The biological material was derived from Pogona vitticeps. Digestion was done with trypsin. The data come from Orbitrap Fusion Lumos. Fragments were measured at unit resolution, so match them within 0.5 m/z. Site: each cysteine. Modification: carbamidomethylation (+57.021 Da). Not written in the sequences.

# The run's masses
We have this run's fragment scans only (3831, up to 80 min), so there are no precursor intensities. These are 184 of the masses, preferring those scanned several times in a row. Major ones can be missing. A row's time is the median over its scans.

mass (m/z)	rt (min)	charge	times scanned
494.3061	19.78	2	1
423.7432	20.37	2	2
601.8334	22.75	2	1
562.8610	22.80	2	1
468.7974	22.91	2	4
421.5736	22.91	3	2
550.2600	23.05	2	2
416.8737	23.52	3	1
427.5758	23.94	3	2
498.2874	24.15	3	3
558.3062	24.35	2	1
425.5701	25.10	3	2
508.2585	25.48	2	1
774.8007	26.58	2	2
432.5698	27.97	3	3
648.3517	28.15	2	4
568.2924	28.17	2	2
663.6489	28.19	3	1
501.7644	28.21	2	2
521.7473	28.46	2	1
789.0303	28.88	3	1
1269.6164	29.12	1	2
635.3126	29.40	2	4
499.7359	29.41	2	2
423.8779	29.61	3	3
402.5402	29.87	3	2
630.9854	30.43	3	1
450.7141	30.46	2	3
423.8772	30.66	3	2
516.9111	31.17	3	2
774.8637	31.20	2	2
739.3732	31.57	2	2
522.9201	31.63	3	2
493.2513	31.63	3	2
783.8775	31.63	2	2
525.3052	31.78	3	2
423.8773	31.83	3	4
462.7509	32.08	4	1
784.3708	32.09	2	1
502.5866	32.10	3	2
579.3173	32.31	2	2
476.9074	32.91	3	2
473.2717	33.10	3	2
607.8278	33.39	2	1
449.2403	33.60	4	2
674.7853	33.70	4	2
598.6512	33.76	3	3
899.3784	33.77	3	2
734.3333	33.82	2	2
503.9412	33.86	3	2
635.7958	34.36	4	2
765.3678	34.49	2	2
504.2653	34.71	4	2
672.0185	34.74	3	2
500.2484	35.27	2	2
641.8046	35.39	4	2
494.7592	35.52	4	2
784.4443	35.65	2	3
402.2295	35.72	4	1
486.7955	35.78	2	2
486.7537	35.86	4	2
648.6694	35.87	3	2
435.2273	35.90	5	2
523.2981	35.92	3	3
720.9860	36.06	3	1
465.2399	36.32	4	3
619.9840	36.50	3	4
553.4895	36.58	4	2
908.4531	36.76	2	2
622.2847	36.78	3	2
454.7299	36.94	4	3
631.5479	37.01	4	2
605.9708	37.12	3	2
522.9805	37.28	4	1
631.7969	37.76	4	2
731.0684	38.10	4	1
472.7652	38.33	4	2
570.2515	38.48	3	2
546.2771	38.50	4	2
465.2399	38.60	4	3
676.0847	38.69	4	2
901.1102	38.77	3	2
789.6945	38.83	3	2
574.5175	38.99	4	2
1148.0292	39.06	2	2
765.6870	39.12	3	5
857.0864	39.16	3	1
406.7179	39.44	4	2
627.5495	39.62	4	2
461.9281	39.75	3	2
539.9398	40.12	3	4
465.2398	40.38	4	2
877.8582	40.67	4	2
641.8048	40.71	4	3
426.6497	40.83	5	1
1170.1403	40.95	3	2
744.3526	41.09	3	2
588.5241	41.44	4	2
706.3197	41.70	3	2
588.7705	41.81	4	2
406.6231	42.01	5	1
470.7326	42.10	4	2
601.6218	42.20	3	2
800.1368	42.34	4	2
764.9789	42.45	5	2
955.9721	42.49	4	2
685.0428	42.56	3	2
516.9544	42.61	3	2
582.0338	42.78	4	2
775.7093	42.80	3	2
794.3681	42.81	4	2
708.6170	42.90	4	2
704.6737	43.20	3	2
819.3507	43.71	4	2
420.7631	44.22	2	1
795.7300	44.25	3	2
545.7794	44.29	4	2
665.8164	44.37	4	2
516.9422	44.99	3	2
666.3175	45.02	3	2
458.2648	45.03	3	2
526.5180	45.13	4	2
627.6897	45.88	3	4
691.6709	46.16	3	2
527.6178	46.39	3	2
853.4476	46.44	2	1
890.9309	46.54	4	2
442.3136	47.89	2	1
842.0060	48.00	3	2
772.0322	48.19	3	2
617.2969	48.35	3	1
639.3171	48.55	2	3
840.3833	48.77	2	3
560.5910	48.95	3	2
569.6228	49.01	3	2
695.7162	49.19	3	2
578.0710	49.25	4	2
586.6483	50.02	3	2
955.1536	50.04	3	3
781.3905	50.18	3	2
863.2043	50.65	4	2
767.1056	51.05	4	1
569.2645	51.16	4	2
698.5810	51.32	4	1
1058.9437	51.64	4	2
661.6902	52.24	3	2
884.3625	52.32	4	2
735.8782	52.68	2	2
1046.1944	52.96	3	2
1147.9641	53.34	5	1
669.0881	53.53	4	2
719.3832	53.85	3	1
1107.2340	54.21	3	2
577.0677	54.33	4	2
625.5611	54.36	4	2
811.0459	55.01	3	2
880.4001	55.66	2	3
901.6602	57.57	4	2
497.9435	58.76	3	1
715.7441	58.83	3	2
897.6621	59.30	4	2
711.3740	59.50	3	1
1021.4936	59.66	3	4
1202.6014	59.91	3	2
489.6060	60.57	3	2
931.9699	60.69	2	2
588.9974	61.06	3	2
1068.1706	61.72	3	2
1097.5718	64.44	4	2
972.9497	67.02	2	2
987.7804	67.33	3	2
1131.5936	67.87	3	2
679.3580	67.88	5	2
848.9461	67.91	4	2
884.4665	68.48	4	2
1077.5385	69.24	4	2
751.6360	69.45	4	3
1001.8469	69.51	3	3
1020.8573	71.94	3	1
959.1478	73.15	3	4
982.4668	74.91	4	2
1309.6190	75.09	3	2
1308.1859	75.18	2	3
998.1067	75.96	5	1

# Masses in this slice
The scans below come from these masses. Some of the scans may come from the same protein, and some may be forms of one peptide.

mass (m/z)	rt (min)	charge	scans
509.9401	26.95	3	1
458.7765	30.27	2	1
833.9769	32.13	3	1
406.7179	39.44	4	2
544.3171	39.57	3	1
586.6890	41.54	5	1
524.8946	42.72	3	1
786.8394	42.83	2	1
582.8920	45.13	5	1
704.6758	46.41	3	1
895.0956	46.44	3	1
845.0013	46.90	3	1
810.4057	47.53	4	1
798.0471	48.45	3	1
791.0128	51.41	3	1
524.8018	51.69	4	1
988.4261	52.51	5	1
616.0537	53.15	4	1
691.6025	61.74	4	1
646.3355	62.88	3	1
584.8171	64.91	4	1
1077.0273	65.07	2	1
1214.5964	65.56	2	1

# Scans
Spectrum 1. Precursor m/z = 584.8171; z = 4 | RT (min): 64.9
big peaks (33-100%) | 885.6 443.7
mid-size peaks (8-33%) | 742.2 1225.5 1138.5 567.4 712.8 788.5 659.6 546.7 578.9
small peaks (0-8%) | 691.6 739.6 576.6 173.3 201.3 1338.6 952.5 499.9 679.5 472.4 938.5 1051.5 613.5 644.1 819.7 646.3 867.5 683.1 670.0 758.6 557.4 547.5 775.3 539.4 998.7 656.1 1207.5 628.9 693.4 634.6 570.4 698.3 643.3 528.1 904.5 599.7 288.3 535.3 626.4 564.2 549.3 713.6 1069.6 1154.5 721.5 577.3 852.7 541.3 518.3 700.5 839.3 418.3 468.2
Match: ISSFEEKMVSEAIPELKASIK
Probability correct: 0.99
Labelled peaks: 418.3 is y4; 546.7 is y5; 659.6 is y6; 788.5 is y7; 885.6 is y8; 443.7 is y8^2+; 998.7 is y9; 1069.6 is y10; 535.3 is y10^2+; 643.3 is y12^2+; 758.6 is y14^2+; 712.8 is y19^3+; 742.2 is y20^3+; 201.3 is b2; 288.3 is b3; 564.2 is b5; 952.5 is b8; 1051.5 is b9; 1138.5 is b10; 1338.6 is b12; 670.0 is b12^2+; 867.5 is y8-18

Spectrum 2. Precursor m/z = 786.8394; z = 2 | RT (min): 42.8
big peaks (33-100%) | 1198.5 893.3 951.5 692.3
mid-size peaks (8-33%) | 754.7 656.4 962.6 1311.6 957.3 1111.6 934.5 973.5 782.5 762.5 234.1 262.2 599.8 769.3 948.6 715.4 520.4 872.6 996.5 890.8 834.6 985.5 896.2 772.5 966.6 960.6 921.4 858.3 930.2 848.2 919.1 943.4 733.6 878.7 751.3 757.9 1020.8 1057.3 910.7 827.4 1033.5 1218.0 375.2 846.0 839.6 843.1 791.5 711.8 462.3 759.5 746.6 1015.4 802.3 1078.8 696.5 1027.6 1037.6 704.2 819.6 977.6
Match: NFISCCVGDGCKR
Probability correct: 0.99
Labelled peaks: 520.4 is y4; 692.3 is y6; 791.5 is y7; 951.5 is y8; 1111.6 is y9; 1198.5 is y10; 599.8 is y10^2+; 1311.6 is y11; 656.4 is y11^2+; 262.2 is b2; 375.2 is b3; 462.3 is b4; 782.5 is b6; 921.4 is b8-17; 234.1 is a2

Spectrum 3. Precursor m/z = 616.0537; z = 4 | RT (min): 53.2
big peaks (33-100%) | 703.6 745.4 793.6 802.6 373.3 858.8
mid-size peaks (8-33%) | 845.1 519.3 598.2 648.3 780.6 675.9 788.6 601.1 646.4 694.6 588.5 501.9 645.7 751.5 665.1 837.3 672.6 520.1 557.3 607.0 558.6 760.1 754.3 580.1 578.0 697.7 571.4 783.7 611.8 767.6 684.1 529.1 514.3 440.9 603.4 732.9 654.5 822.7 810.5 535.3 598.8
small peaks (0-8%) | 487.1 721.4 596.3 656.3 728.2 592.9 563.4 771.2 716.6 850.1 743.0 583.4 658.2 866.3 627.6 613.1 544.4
Match: SVIRDRGPMYDDPTLPEGWTR
Probability correct: 0.99
Labelled peaks: 519.3 is y4; 648.3 is y5; 745.4 is y6; 373.3 is y6^2+; 571.4 is b5; 588.5 is b10^2+; 645.7 is b11^2+; 703.6 is b12^2+; 802.6 is b14^2+; 858.8 is b15^2+; 793.6 is b14-18^2+; 611.8 is p-18^4+; 520.1 is y4 iso1

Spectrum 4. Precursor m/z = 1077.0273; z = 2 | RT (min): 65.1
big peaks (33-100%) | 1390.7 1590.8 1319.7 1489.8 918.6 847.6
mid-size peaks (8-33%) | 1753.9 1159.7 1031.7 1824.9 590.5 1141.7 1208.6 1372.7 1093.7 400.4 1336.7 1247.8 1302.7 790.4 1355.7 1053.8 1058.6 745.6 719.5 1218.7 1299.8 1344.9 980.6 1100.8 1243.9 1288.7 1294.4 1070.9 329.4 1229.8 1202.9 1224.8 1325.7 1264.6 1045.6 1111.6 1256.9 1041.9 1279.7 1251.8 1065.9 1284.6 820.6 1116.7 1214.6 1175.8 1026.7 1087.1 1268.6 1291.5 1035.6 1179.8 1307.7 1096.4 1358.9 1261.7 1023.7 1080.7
Match: SLQAYTVACQLAGAETGAWR
Probability correct: 0.99
Labelled peaks: 590.5 is y5; 719.5 is y6; 790.4 is y7; 847.6 is y8; 918.6 is y9; 1031.7 is y10; 1159.7 is y11; 1319.7 is y12; 1390.7 is y13; 1489.8 is y14; 1590.8 is y15; 1753.9 is y16; 1824.9 is y17; 329.4 is b3; 400.4 is b4; 1141.7 is y11-18; 1302.7 is y12-17; 1372.7 is y13-18; 1218.7 is b11-17; 1288.7 is b12-18; 745.6 is b7-18 or y14^2+

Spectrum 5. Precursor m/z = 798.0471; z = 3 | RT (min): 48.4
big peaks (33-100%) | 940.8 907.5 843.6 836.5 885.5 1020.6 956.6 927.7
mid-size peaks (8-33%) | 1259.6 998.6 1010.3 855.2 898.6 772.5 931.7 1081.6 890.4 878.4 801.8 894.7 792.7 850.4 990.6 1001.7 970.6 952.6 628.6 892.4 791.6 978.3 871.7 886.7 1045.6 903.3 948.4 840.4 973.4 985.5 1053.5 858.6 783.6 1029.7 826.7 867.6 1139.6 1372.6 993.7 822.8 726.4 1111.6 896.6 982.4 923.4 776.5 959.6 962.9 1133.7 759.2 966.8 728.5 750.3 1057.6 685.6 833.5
Match: ITCPPEKDSCAIIASEM(+15.99)LGQR
Probability correct: 0.95
Labelled peaks: 836.5 is y7; 907.5 is y8; 1020.6 is y9; 1133.7 is y10; 726.4 is y13^2+; 1259.6 is b11; 1372.6 is b12; 822.8 is b15^2+; 1045.6 is b19^2+; 923.4 is b8-18

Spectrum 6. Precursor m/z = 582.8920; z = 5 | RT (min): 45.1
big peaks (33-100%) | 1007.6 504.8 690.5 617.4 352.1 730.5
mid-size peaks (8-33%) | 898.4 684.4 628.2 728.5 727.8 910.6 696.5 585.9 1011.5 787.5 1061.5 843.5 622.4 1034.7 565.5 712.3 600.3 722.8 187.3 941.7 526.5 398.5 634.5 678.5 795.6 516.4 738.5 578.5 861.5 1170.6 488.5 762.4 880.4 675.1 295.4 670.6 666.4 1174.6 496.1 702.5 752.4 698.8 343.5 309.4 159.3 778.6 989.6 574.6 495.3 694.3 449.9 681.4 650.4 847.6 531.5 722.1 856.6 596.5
Match: DVKNCIIWGNHSSTQYPDVNHAKVK
Probability correct: 0.99
Labelled peaks: 696.5 is y6; 795.6 is y7; 398.5 is y7^2+; 910.6 is y8; 1007.6 is y9; 1170.6 is y10; 585.9 is y10^2+; 787.5 is y14^2+; 941.7 is y17^2+; 1034.7 is y18^2+; 690.5 is y18^3+; 617.4 is b5; 309.4 is b5^2+; 730.5 is b6; 843.5 is b7; 678.5 is y6-18; 600.3 is b5-17; 504.8 is b13^3+ or y9^2+; 778.6 is y14-18^2+ or y7-17; 159.3 is W immonium

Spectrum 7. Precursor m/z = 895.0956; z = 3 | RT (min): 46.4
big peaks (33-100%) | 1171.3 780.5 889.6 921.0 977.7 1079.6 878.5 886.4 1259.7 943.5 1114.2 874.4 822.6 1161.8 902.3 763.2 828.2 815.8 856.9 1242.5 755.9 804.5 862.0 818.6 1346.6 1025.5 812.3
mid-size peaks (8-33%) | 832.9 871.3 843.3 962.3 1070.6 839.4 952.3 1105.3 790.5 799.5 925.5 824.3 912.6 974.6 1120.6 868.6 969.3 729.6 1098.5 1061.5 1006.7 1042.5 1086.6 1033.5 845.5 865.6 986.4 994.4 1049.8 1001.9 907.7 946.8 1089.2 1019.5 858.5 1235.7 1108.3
Compared with scan 6, the neutral mass is about 227.16 Da lighter. Shared peaks include scan 6's b7. Shifted by that mass, divided by the ion's charge: scan 6's y9 to 780.5 (y7 here), y10 to 943.5 (y8 here), y17^2+ to 828.2 (y15^2+ here), y18^2+ to 921.0 (y16^2+ here).
Match: DVKNCIIWGNHSSTQYPDVNHAK
Probability correct: 0.99
Labelled peaks: 780.5 is y7; 943.5 is y8; 1259.7 is y11; 1346.6 is y12; 799.5 is y14^2+; 828.2 is y15^2+; 921.0 is y16^2+; 977.7 is y17^2+; 1114.2 is y19^2+; 1171.3 is y20^2+; 843.3 is b7; 1086.6 is b9; 871.3 is b15^2+; 1108.3 is b19^2+; 925.5 is y8-18

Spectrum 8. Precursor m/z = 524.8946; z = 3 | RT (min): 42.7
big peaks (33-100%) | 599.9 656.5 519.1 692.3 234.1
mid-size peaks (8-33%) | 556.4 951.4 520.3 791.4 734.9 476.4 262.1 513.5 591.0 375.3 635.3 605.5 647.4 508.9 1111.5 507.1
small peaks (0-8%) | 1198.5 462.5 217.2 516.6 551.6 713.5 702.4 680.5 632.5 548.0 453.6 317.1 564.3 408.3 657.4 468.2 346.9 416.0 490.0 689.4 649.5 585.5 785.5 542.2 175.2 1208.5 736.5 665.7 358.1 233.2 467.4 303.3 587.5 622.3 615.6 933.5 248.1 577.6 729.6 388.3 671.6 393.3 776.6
Same neutral mass as scan 2, in a different charge state and at about the same time. The peaks in common include scan 2's y4, y6, y7, y8, y9, y10, y10^2+ and y11^2+.
Match: NFISCCVGDGCKR
Probability correct: 0.99
Labelled peaks: 175.2 is y1; 303.3 is y2; 520.3 is y4; 635.3 is y5; 692.3 is y6; 346.9 is y6^2+; 791.4 is y7; 951.4 is y8; 476.4 is y8^2+; 1111.5 is y9; 556.4 is y9^2+; 1198.5 is y10; 599.9 is y10^2+; 656.5 is y11^2+; 262.1 is b2; 375.3 is b3; 622.3 is b5; 933.5 is y8-18; 591.0 is y10-18^2+; 647.4 is y11-18^2+; 234.1 is a2; 519.1 is p-18^3+

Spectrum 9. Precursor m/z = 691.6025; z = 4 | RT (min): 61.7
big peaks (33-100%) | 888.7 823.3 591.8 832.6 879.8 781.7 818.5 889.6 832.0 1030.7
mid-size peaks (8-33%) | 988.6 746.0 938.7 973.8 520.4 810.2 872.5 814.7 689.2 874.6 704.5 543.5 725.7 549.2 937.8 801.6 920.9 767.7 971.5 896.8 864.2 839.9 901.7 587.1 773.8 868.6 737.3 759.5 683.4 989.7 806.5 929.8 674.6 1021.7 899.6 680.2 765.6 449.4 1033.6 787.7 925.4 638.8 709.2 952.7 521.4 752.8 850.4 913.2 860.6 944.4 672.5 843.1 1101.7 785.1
Match: KPGMTRDDLFNTNATIVANLAAACAK
Probability correct: 0.99
Labelled peaks: 449.4 is y4; 520.4 is y5; 704.5 is y7; 818.5 is y8; 889.6 is y9; 988.6 is y10; 1101.7 is y11; 689.2 is b12^2+; 746.0 is b13^2+; 781.7 is b14^2+; 832.0 is b15^2+; 888.7 is b16^2+; 973.8 is b18^2+; 1030.7 is b19^2+; 801.6 is y8-17; 872.5 is y9-17; 823.3 is b15-18^2+; 521.4 is y5 iso1

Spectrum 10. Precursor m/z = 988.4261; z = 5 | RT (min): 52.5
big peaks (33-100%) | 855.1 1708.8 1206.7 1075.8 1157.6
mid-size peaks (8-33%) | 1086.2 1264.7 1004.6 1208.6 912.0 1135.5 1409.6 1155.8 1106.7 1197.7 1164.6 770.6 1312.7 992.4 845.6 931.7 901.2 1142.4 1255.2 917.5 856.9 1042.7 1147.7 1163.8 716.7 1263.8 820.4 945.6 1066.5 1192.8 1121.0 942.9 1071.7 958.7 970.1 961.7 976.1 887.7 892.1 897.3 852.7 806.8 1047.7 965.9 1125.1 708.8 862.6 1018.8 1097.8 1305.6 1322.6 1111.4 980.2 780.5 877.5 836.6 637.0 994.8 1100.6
Match: no reliable match

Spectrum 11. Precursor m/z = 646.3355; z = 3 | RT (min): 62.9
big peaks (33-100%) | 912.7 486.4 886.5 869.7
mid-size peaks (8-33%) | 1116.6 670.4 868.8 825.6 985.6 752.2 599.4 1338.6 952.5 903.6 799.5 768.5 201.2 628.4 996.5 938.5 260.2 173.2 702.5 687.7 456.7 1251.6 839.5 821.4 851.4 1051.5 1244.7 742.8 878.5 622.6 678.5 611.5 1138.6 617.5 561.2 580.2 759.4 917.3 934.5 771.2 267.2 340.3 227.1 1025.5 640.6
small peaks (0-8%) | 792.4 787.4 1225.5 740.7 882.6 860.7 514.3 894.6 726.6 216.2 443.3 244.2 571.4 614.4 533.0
Compared with scan 1, the neutral mass is about 399.25 Da lighter. Recurring here: scan 1's b2, b8, b9, b10 and b12. Shifted by that mass: that scan's y6 to 260.2 (y2 here), y8 to 486.4 (y4 here), y9 to 599.4 (y5 here), y10 to 670.4 (y6 here).
Match: ISSFEEKMVSEAIPELK
Probability correct: 0.99
Labelled peaks: 260.2 is y2; 486.4 is y4; 599.4 is y5; 670.4 is y6; 799.5 is y7; 886.5 is y8; 985.6 is y9; 1116.6 is y10; 1244.7 is y11; 687.7 is y12^2+; 752.2 is y13^2+; 825.6 is y14^2+; 868.8 is y15^2+; 912.7 is y16^2+; 201.2 is b2; 821.4 is b7; 952.5 is b8; 1051.5 is b9; 1138.6 is b10; 1338.6 is b12; 726.6 is b13^2+; 839.5 is b15^2+; 678.5 is y12-18^2+; 903.6 is y16-18^2+; 173.2 is a2; 640.6 is p-18^3+

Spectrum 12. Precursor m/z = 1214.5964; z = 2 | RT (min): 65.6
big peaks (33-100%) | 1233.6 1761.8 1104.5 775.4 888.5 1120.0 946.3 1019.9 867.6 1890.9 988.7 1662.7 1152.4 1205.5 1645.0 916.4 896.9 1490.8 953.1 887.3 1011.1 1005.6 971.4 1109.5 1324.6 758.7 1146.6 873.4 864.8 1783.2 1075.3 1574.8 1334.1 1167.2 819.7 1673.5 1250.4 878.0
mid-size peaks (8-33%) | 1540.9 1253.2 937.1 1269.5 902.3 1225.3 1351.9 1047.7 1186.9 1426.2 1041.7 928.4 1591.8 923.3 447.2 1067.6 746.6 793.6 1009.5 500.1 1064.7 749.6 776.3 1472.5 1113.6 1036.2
Match: MDVTAKELTDEKETAVEFLSTA
Probability correct: 0.99
Labelled peaks: 1067.6 is y10; 1324.6 is y12; 1540.9 is y14; 447.2 is b4; 775.4 is b7; 888.5 is b8; 1104.5 is b10; 1233.6 is b11; 1490.8 is b13; 1591.8 is b14; 1662.7 is b15; 1761.8 is b16; 1890.9 is b17; 500.1 is b5-18; 971.4 is b9-18; 1205.5 is p-18^2+; 776.3 is b7 iso1

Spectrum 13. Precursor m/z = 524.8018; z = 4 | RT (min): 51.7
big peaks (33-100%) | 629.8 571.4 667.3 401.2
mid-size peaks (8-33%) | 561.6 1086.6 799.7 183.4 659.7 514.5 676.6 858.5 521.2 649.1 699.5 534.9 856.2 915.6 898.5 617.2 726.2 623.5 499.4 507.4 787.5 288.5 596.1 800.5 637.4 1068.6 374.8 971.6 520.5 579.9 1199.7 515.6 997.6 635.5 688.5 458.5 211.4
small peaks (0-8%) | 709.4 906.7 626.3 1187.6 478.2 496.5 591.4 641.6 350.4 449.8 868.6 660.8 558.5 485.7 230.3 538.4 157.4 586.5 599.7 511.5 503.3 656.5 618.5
Match: PITYRPVAVALDTKGPEIR
Probability correct: 0.99
Labelled peaks: 514.5 is y4; 571.4 is y5; 699.5 is y6; 350.4 is y6^2+; 800.5 is y7; 401.2 is y7^2+; 915.6 is y8; 458.5 is y8^2+; 635.5 is y12^2+; 596.1 is y16^3+; 629.8 is y17^3+; 667.3 is y18^3+; 997.6 is b9; 499.4 is b9^2+; 1068.6 is b10; 534.9 is b10^2+; 649.1 is b12^2+; 496.5 is y4-18; 898.5 is b8 or y8-17; 520.5 is p-18^4+

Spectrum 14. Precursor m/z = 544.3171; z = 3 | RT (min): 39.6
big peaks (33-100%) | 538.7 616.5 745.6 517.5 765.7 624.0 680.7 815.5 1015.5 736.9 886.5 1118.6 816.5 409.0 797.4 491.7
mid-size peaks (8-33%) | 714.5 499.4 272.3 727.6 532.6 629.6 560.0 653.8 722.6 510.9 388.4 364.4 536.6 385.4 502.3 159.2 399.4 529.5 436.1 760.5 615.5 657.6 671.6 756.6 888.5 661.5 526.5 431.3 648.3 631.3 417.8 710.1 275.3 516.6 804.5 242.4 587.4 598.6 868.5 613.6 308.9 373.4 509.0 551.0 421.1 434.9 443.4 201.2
Match: TGLIKGSGTAEVELKK
Probability correct: 0.99
Labelled peaks: 275.3 is y2; 388.4 is y3; 517.5 is y4; 616.5 is y5; 308.9 is y5^2+; 745.6 is y6; 373.4 is y6^2+; 1118.6 is y11; 560.0 is y11^2+; 624.0 is y12^2+; 680.7 is y13^2+; 736.9 is y14^2+; 491.7 is y14^3+; 765.7 is y15^2+; 510.9 is y15^3+; 159.2 is b2; 272.3 is b3; 385.4 is b4; 657.6 is b7; 714.5 is b8; 815.5 is b9; 886.5 is b10; 1015.5 is b11; 727.6 is y6-18; 399.4 is b9-18^2+; 868.5 is b10-18; 434.9 is b10-18^2+; 613.6 is b13-18^2+; 499.4 is b11-18^2+ or y4-18; 538.7 is p-18^3+

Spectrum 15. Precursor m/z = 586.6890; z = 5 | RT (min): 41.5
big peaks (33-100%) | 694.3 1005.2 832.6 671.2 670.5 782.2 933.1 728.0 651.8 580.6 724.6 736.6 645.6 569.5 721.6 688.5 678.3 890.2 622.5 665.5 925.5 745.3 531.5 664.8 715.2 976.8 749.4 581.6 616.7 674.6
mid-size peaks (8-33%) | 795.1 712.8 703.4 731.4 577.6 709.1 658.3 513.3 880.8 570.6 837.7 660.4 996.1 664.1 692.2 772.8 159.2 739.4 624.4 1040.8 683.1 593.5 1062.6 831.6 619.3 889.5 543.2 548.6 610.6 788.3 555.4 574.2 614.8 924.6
Match: SASGVEFATAGSSNTDTGKVHGSLETKYK
Probability correct: 0.99
Labelled peaks: 925.5 is y8; 1062.6 is y9; 782.2 is y14^2+; 832.6 is y15^2+; 555.4 is y15^3+; 889.5 is y16^2+; 593.5 is y16^3+; 933.1 is y17^2+; 622.5 is y17^3+; 976.8 is y18^2+; 1005.2 is y19^2+; 1040.8 is y20^2+; 694.3 is y20^3+; 728.0 is y21^3+; 159.2 is b2; 531.5 is b6; 678.3 is b7; 749.4 is b8; 831.6 is b26^3+; 996.1 is y19-18^2+; 513.3 is b6-18; 660.4 is b7-18

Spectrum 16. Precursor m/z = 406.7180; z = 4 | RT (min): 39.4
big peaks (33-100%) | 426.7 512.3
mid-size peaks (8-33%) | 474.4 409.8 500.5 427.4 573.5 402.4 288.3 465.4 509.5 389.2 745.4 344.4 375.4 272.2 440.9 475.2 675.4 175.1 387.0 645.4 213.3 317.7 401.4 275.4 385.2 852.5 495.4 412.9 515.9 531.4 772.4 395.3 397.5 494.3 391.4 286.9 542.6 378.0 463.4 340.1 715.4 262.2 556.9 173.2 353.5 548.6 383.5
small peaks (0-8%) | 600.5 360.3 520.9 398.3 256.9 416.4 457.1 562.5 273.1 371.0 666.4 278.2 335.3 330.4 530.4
Match: HKRPDFAPYSHLR
Probability correct: 0.99
Labelled peaks: 175.1 is y1; 288.3 is y2; 213.3 is y3^2+; 512.3 is y4; 256.9 is y4^2+; 675.4 is y5; 772.4 is y6; 387.0 is y6^2+; 391.4 is b6^2+; 852.5 is b7; 426.7 is b7^2+; 556.9 is b9^2+; 600.5 is b10^2+; 494.3 is y4-18; 402.4 is p-18^4+

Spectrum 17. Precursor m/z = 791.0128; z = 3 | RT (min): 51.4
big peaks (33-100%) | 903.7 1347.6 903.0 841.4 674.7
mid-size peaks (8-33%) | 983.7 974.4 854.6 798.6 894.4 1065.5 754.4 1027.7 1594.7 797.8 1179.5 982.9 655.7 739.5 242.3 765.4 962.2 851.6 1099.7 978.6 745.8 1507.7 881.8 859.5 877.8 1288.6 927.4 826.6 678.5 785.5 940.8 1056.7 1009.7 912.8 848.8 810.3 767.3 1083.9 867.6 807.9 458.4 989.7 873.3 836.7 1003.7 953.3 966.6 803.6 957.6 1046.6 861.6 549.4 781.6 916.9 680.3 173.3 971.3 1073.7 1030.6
Match: TASFCPLSCPANSHYELCTR
Probability correct: 0.99
Labelled peaks: 549.4 is y4; 678.5 is y5; 841.4 is y6; 978.6 is y7; 1065.5 is y8; 1179.5 is y9; 1347.6 is y11; 674.7 is y11^2+; 1507.7 is y12; 754.4 is y12^2+; 1594.7 is y13; 797.8 is y13^2+; 854.6 is y14^2+; 903.0 is y15^2+; 982.9 is y16^2+; 655.7 is y16^3+; 1056.7 is y17^2+

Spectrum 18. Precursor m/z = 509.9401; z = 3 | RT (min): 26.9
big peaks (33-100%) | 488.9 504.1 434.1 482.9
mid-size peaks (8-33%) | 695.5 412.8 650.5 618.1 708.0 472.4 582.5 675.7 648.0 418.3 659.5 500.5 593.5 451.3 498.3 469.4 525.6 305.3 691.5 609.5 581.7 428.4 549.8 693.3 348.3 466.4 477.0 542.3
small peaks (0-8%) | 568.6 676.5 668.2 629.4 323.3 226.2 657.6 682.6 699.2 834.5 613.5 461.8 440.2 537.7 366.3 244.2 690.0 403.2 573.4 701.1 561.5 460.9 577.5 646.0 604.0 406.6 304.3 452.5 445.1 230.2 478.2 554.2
Match: LDHNRAKSQIAM(+15.99)K
Probability correct: 0.99
Labelled peaks: 693.3 is y6; 581.7 is y10^2+; 650.5 is y11^2+; 434.1 is y11^3+; 708.0 is y12^2+; 472.4 is y12^3+; 366.3 is b3; 418.3 is b7^2+; 461.8 is b8^2+; 525.6 is b9^2+; 618.1 is b11^2+; 691.5 is b12^2+; 348.3 is b3-18 or y3-17; 504.1 is p-18^3+

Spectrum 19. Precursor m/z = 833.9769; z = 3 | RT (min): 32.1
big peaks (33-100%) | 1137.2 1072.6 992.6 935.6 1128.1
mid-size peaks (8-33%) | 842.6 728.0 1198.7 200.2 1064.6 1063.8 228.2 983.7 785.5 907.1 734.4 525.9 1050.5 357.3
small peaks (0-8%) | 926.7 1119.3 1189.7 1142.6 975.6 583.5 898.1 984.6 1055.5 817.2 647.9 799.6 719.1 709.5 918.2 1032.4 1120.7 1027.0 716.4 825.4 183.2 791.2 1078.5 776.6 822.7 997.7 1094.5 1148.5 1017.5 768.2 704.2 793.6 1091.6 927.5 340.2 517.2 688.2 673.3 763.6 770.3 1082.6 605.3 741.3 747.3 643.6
Match: NLECNGENDCEDNSDERNCR
Probability correct: 0.99
Labelled peaks: 605.3 is y4; 734.4 is y5; 1050.5 is y8; 525.9 is y8^2+; 647.9 is y10^2+; 728.0 is y11^2+; 785.5 is y12^2+; 842.6 is y13^2+; 907.1 is y14^2+; 935.6 is y15^2+; 992.6 is y16^2+; 1072.6 is y17^2+; 1137.2 is y18^2+; 228.2 is b2; 357.3 is b3; 517.2 is b4; 688.2 is b6; 716.4 is y5-18; 1032.4 is y8-18; 983.7 is y16-18^2+; 1128.1 is y18-18^2+; 340.2 is b3-17; 200.2 is a2; 1063.8 is y17-18^2+ or y17-17^2+

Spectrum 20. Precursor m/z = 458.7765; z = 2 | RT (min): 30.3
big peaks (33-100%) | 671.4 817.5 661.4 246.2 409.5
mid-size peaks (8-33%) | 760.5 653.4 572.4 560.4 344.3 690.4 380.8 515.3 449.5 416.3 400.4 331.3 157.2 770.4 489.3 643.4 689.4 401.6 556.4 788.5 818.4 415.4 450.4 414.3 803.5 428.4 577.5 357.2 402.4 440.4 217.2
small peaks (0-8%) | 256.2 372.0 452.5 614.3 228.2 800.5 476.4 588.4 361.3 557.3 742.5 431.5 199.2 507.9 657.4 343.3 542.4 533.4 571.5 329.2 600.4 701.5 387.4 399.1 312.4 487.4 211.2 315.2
Match: VGVTAKDVK
Probability correct: 0.99
Labelled peaks: 246.2 is y2; 361.3 is y3; 489.3 is y4; 560.4 is y5; 661.4 is y6; 331.3 is y6^2+; 760.5 is y7; 380.8 is y7^2+; 817.5 is y8; 409.5 is y8^2+; 157.2 is b2; 256.2 is b3; 357.2 is b4; 428.4 is b5; 556.4 is b6; 671.4 is b7; 770.4 is b8; 343.3 is y3-18; 542.4 is y5-18; 800.5 is y8-17; 653.4 is b7-18; 329.2 is a4; 643.4 is y6-18 or a7; 818.4 is y8 iso1

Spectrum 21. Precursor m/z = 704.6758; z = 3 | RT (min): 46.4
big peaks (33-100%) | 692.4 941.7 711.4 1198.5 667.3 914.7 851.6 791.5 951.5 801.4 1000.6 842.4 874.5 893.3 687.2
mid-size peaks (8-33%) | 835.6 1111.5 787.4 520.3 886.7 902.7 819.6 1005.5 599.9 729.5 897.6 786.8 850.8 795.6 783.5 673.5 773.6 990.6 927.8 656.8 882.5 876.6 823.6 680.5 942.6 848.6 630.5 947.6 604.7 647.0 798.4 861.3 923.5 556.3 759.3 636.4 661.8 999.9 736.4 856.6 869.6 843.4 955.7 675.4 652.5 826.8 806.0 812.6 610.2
Relative to scan 2, this peptide measures about 539.34 Da heavier. Recurring here: scan 2's y4, y6, y7, y8, y9, y10 and y10^2+. Moved by the same mass: that scan's b2 to 801.4 (b7 here), b3 to 914.7 (b8 here).
Match: IGIQKNFISCCVGDGCKR
Probability correct: 0.99
Labelled peaks: 520.3 is y4; 692.4 is y6; 791.5 is y7; 951.5 is y8; 1111.5 is y9; 556.3 is y9^2+; 1198.5 is y10; 599.9 is y10^2+; 667.3 is y17^3+; 801.4 is b7; 914.7 is b8; 675.4 is y6-17; 636.4 is b6-18; 783.5 is b7-18; 897.6 is b8-17

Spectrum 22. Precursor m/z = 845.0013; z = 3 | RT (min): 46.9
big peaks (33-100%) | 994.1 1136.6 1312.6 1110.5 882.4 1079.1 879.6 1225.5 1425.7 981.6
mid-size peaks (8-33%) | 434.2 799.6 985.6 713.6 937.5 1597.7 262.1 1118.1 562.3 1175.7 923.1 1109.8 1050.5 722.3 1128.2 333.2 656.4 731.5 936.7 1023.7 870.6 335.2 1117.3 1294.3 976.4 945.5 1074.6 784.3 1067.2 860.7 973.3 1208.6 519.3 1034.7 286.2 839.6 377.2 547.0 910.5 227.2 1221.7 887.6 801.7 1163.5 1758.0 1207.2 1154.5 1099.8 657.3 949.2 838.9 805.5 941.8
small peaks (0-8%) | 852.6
Match: TCDGINDCGDLSDEVCCKVCR
Probability correct: 0.99
Labelled peaks: 335.2 is y2; 434.2 is y3; 562.3 is y4; 722.3 is y5; 882.4 is y6; 981.6 is y7; 1110.5 is y8; 1225.5 is y9; 1312.6 is y10; 1425.7 is y11; 713.6 is y11^2+; 1597.7 is y13; 799.6 is y13^2+; 879.6 is y14^2+; 936.7 is y15^2+; 994.1 is y16^2+; 1079.1 is y18^2+; 1136.6 is y19^2+; 262.1 is b2; 377.2 is b3; 1099.8 is b19^2+; 870.6 is y14-18^2+; 976.4 is b9-17; 519.3 is a5; 1050.5 is b18^2+ or y17^2+

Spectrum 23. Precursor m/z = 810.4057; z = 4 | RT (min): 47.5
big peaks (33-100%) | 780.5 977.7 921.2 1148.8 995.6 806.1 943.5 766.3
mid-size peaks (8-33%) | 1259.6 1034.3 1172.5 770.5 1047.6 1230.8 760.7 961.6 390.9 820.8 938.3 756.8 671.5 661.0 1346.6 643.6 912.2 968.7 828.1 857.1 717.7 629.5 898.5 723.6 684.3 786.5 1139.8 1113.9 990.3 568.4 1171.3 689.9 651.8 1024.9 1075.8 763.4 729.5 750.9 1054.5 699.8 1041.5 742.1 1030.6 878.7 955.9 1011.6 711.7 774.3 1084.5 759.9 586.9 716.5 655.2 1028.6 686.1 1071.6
Against scan 7, the neutral mass is about 555.33 Da heavier. The peaks in common include that scan's y8, y11, y12, y15^2+, y16^2+, y17^2+, y19^2+ and y20^2+. Moved by the same mass, divided by the ion's charge: that scan's b15^2+ to 1148.8 (b21^2+ here).
Match: VGVTAKDVKNCIIWGNHSSTQYPDVNHAK
Probability correct: 0.99
Labelled peaks: 568.4 is y5; 780.5 is y7; 390.9 is y7^2+; 943.5 is y8; 1071.6 is y9; 1259.6 is y11; 1346.6 is y12; 828.1 is y15^2+; 921.2 is y16^2+; 977.7 is y17^2+; 1113.9 is y19^2+; 1171.3 is y20^2+; 671.5 is b7; 770.5 is b8; 898.5 is b9; 643.6 is b12^2+; 878.7 is b16^2+; 1084.5 is b20^2+; 1148.8 is b21^2+; 766.3 is b21^3+; 763.4 is y7-17; 586.9 is b11^2+ or y10^2+; 689.9 is y18^3+ or b19^3+; 995.6 is y26^3+ or b10-17; 1034.3 is y18^2+ or b19^2+; 1172.5 is y10 or b11; 806.1 is p-18^4+

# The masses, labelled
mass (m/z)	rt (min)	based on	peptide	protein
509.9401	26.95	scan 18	LDHNRAKSQIAM(+15.99)K	MDH1
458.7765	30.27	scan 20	VGVTAKDVK	MDH1
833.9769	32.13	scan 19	NLECNGENDCEDNSDERNCR	Complement component C6 (A0ABM5FU14)
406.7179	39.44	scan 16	HKRPDFAPYSHLR	COX6A2
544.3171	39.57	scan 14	TGLIKGSGTAEVELKK	PKM
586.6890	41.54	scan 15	SASGVEFATAGSSNTDTGKVHGSLETKYK	VDAC2
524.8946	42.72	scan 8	NFISCCVGDGCKR	Phospholipase A2 inhibitor and Ly6/PLAUR domain-containing protein-like (A0A6J0VCU1)
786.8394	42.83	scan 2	NFISCCVGDGCKR	Phospholipase A2 inhibitor and Ly6/PLAUR domain-containing protein-like (A0A6J0VCU1)
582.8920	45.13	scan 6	DVKNCIIWGNHSSTQYPDVNHAKVK	MDH1
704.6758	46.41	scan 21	IGIQKNFISCCVGDGCKR	Phospholipase A2 inhibitor and Ly6/PLAUR domain-containing protein-like (A0A6J0VCU1)
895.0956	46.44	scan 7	DVKNCIIWGNHSSTQYPDVNHAK	MDH1
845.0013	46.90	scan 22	TCDGINDCGDLSDEVCCKVCR	CFI
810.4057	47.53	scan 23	VGVTAKDVKNCIIWGNHSSTQYPDVNHAK	MDH1
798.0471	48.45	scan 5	ITCPPEKDSCAIIASEM(+15.99)LGQR	Phospholipase A2 inhibitor and Ly6/PLAUR domain-containing protein-like (A0A6J0VCU1)
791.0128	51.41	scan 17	TASFCPLSCPANSHYELCTR	IgGFc-binding protein-like (A0A6J0VEM1)
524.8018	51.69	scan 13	PITYRPVAVALDTKGPEIR	PKM
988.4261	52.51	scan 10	unknown	-
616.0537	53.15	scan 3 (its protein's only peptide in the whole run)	SVIRDRGPMYDDPTLPEGWTR	MECP2 (rests on one peptide)
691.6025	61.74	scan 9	KPGMTRDDLFNTNATIVANLAAACAK	MDH2
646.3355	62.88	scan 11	ISSFEEKMVSEAIPELK	MDH2
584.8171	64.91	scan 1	ISSFEEKMVSEAIPELKASIK	MDH2
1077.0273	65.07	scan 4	SLQAYTVACQLAGAETGAWR	IgGFc-binding protein-like (A0A6J0VEM1)
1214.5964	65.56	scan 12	MDVTAKELTDEKETAVEFLSTA	MDH1

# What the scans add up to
- Scans 1, 9 and 11: 3 peptides of Malate dehydrogenase (MDH2, A0ABM5EMH6). These scans cover residues 105-130 and 308-328 of its 338 residues.
- Scans 2, 5, 8 and 21: 3 peptides of Phospholipase A2 inhibitor and Ly6/PLAUR domain-containing protein-like (LOC110089624, A0A6J0VCU1). These scans cover residues 42-62 and 86-103 of its 222 residues.
- Scans 4 and 17: 2 peptides of IgGFc-binding protein-like (LOC110091491, A0A6J0VEM1). These scans cover residues 1498-1537 of its 1813 residues.
- Scans 6, 7, 12, 18, 20 and 23: 6 peptides of Malate dehydrogenase (MDH1, A0A6J0UFW8). These scans cover residues 158-201 and 313-334 of its 334 residues.
- Scans 13 and 14: 2 peptides of Pyruvate kinase (PKM, A0ABM5EXZ5). These scans cover residues 140-174 of its 569 residues.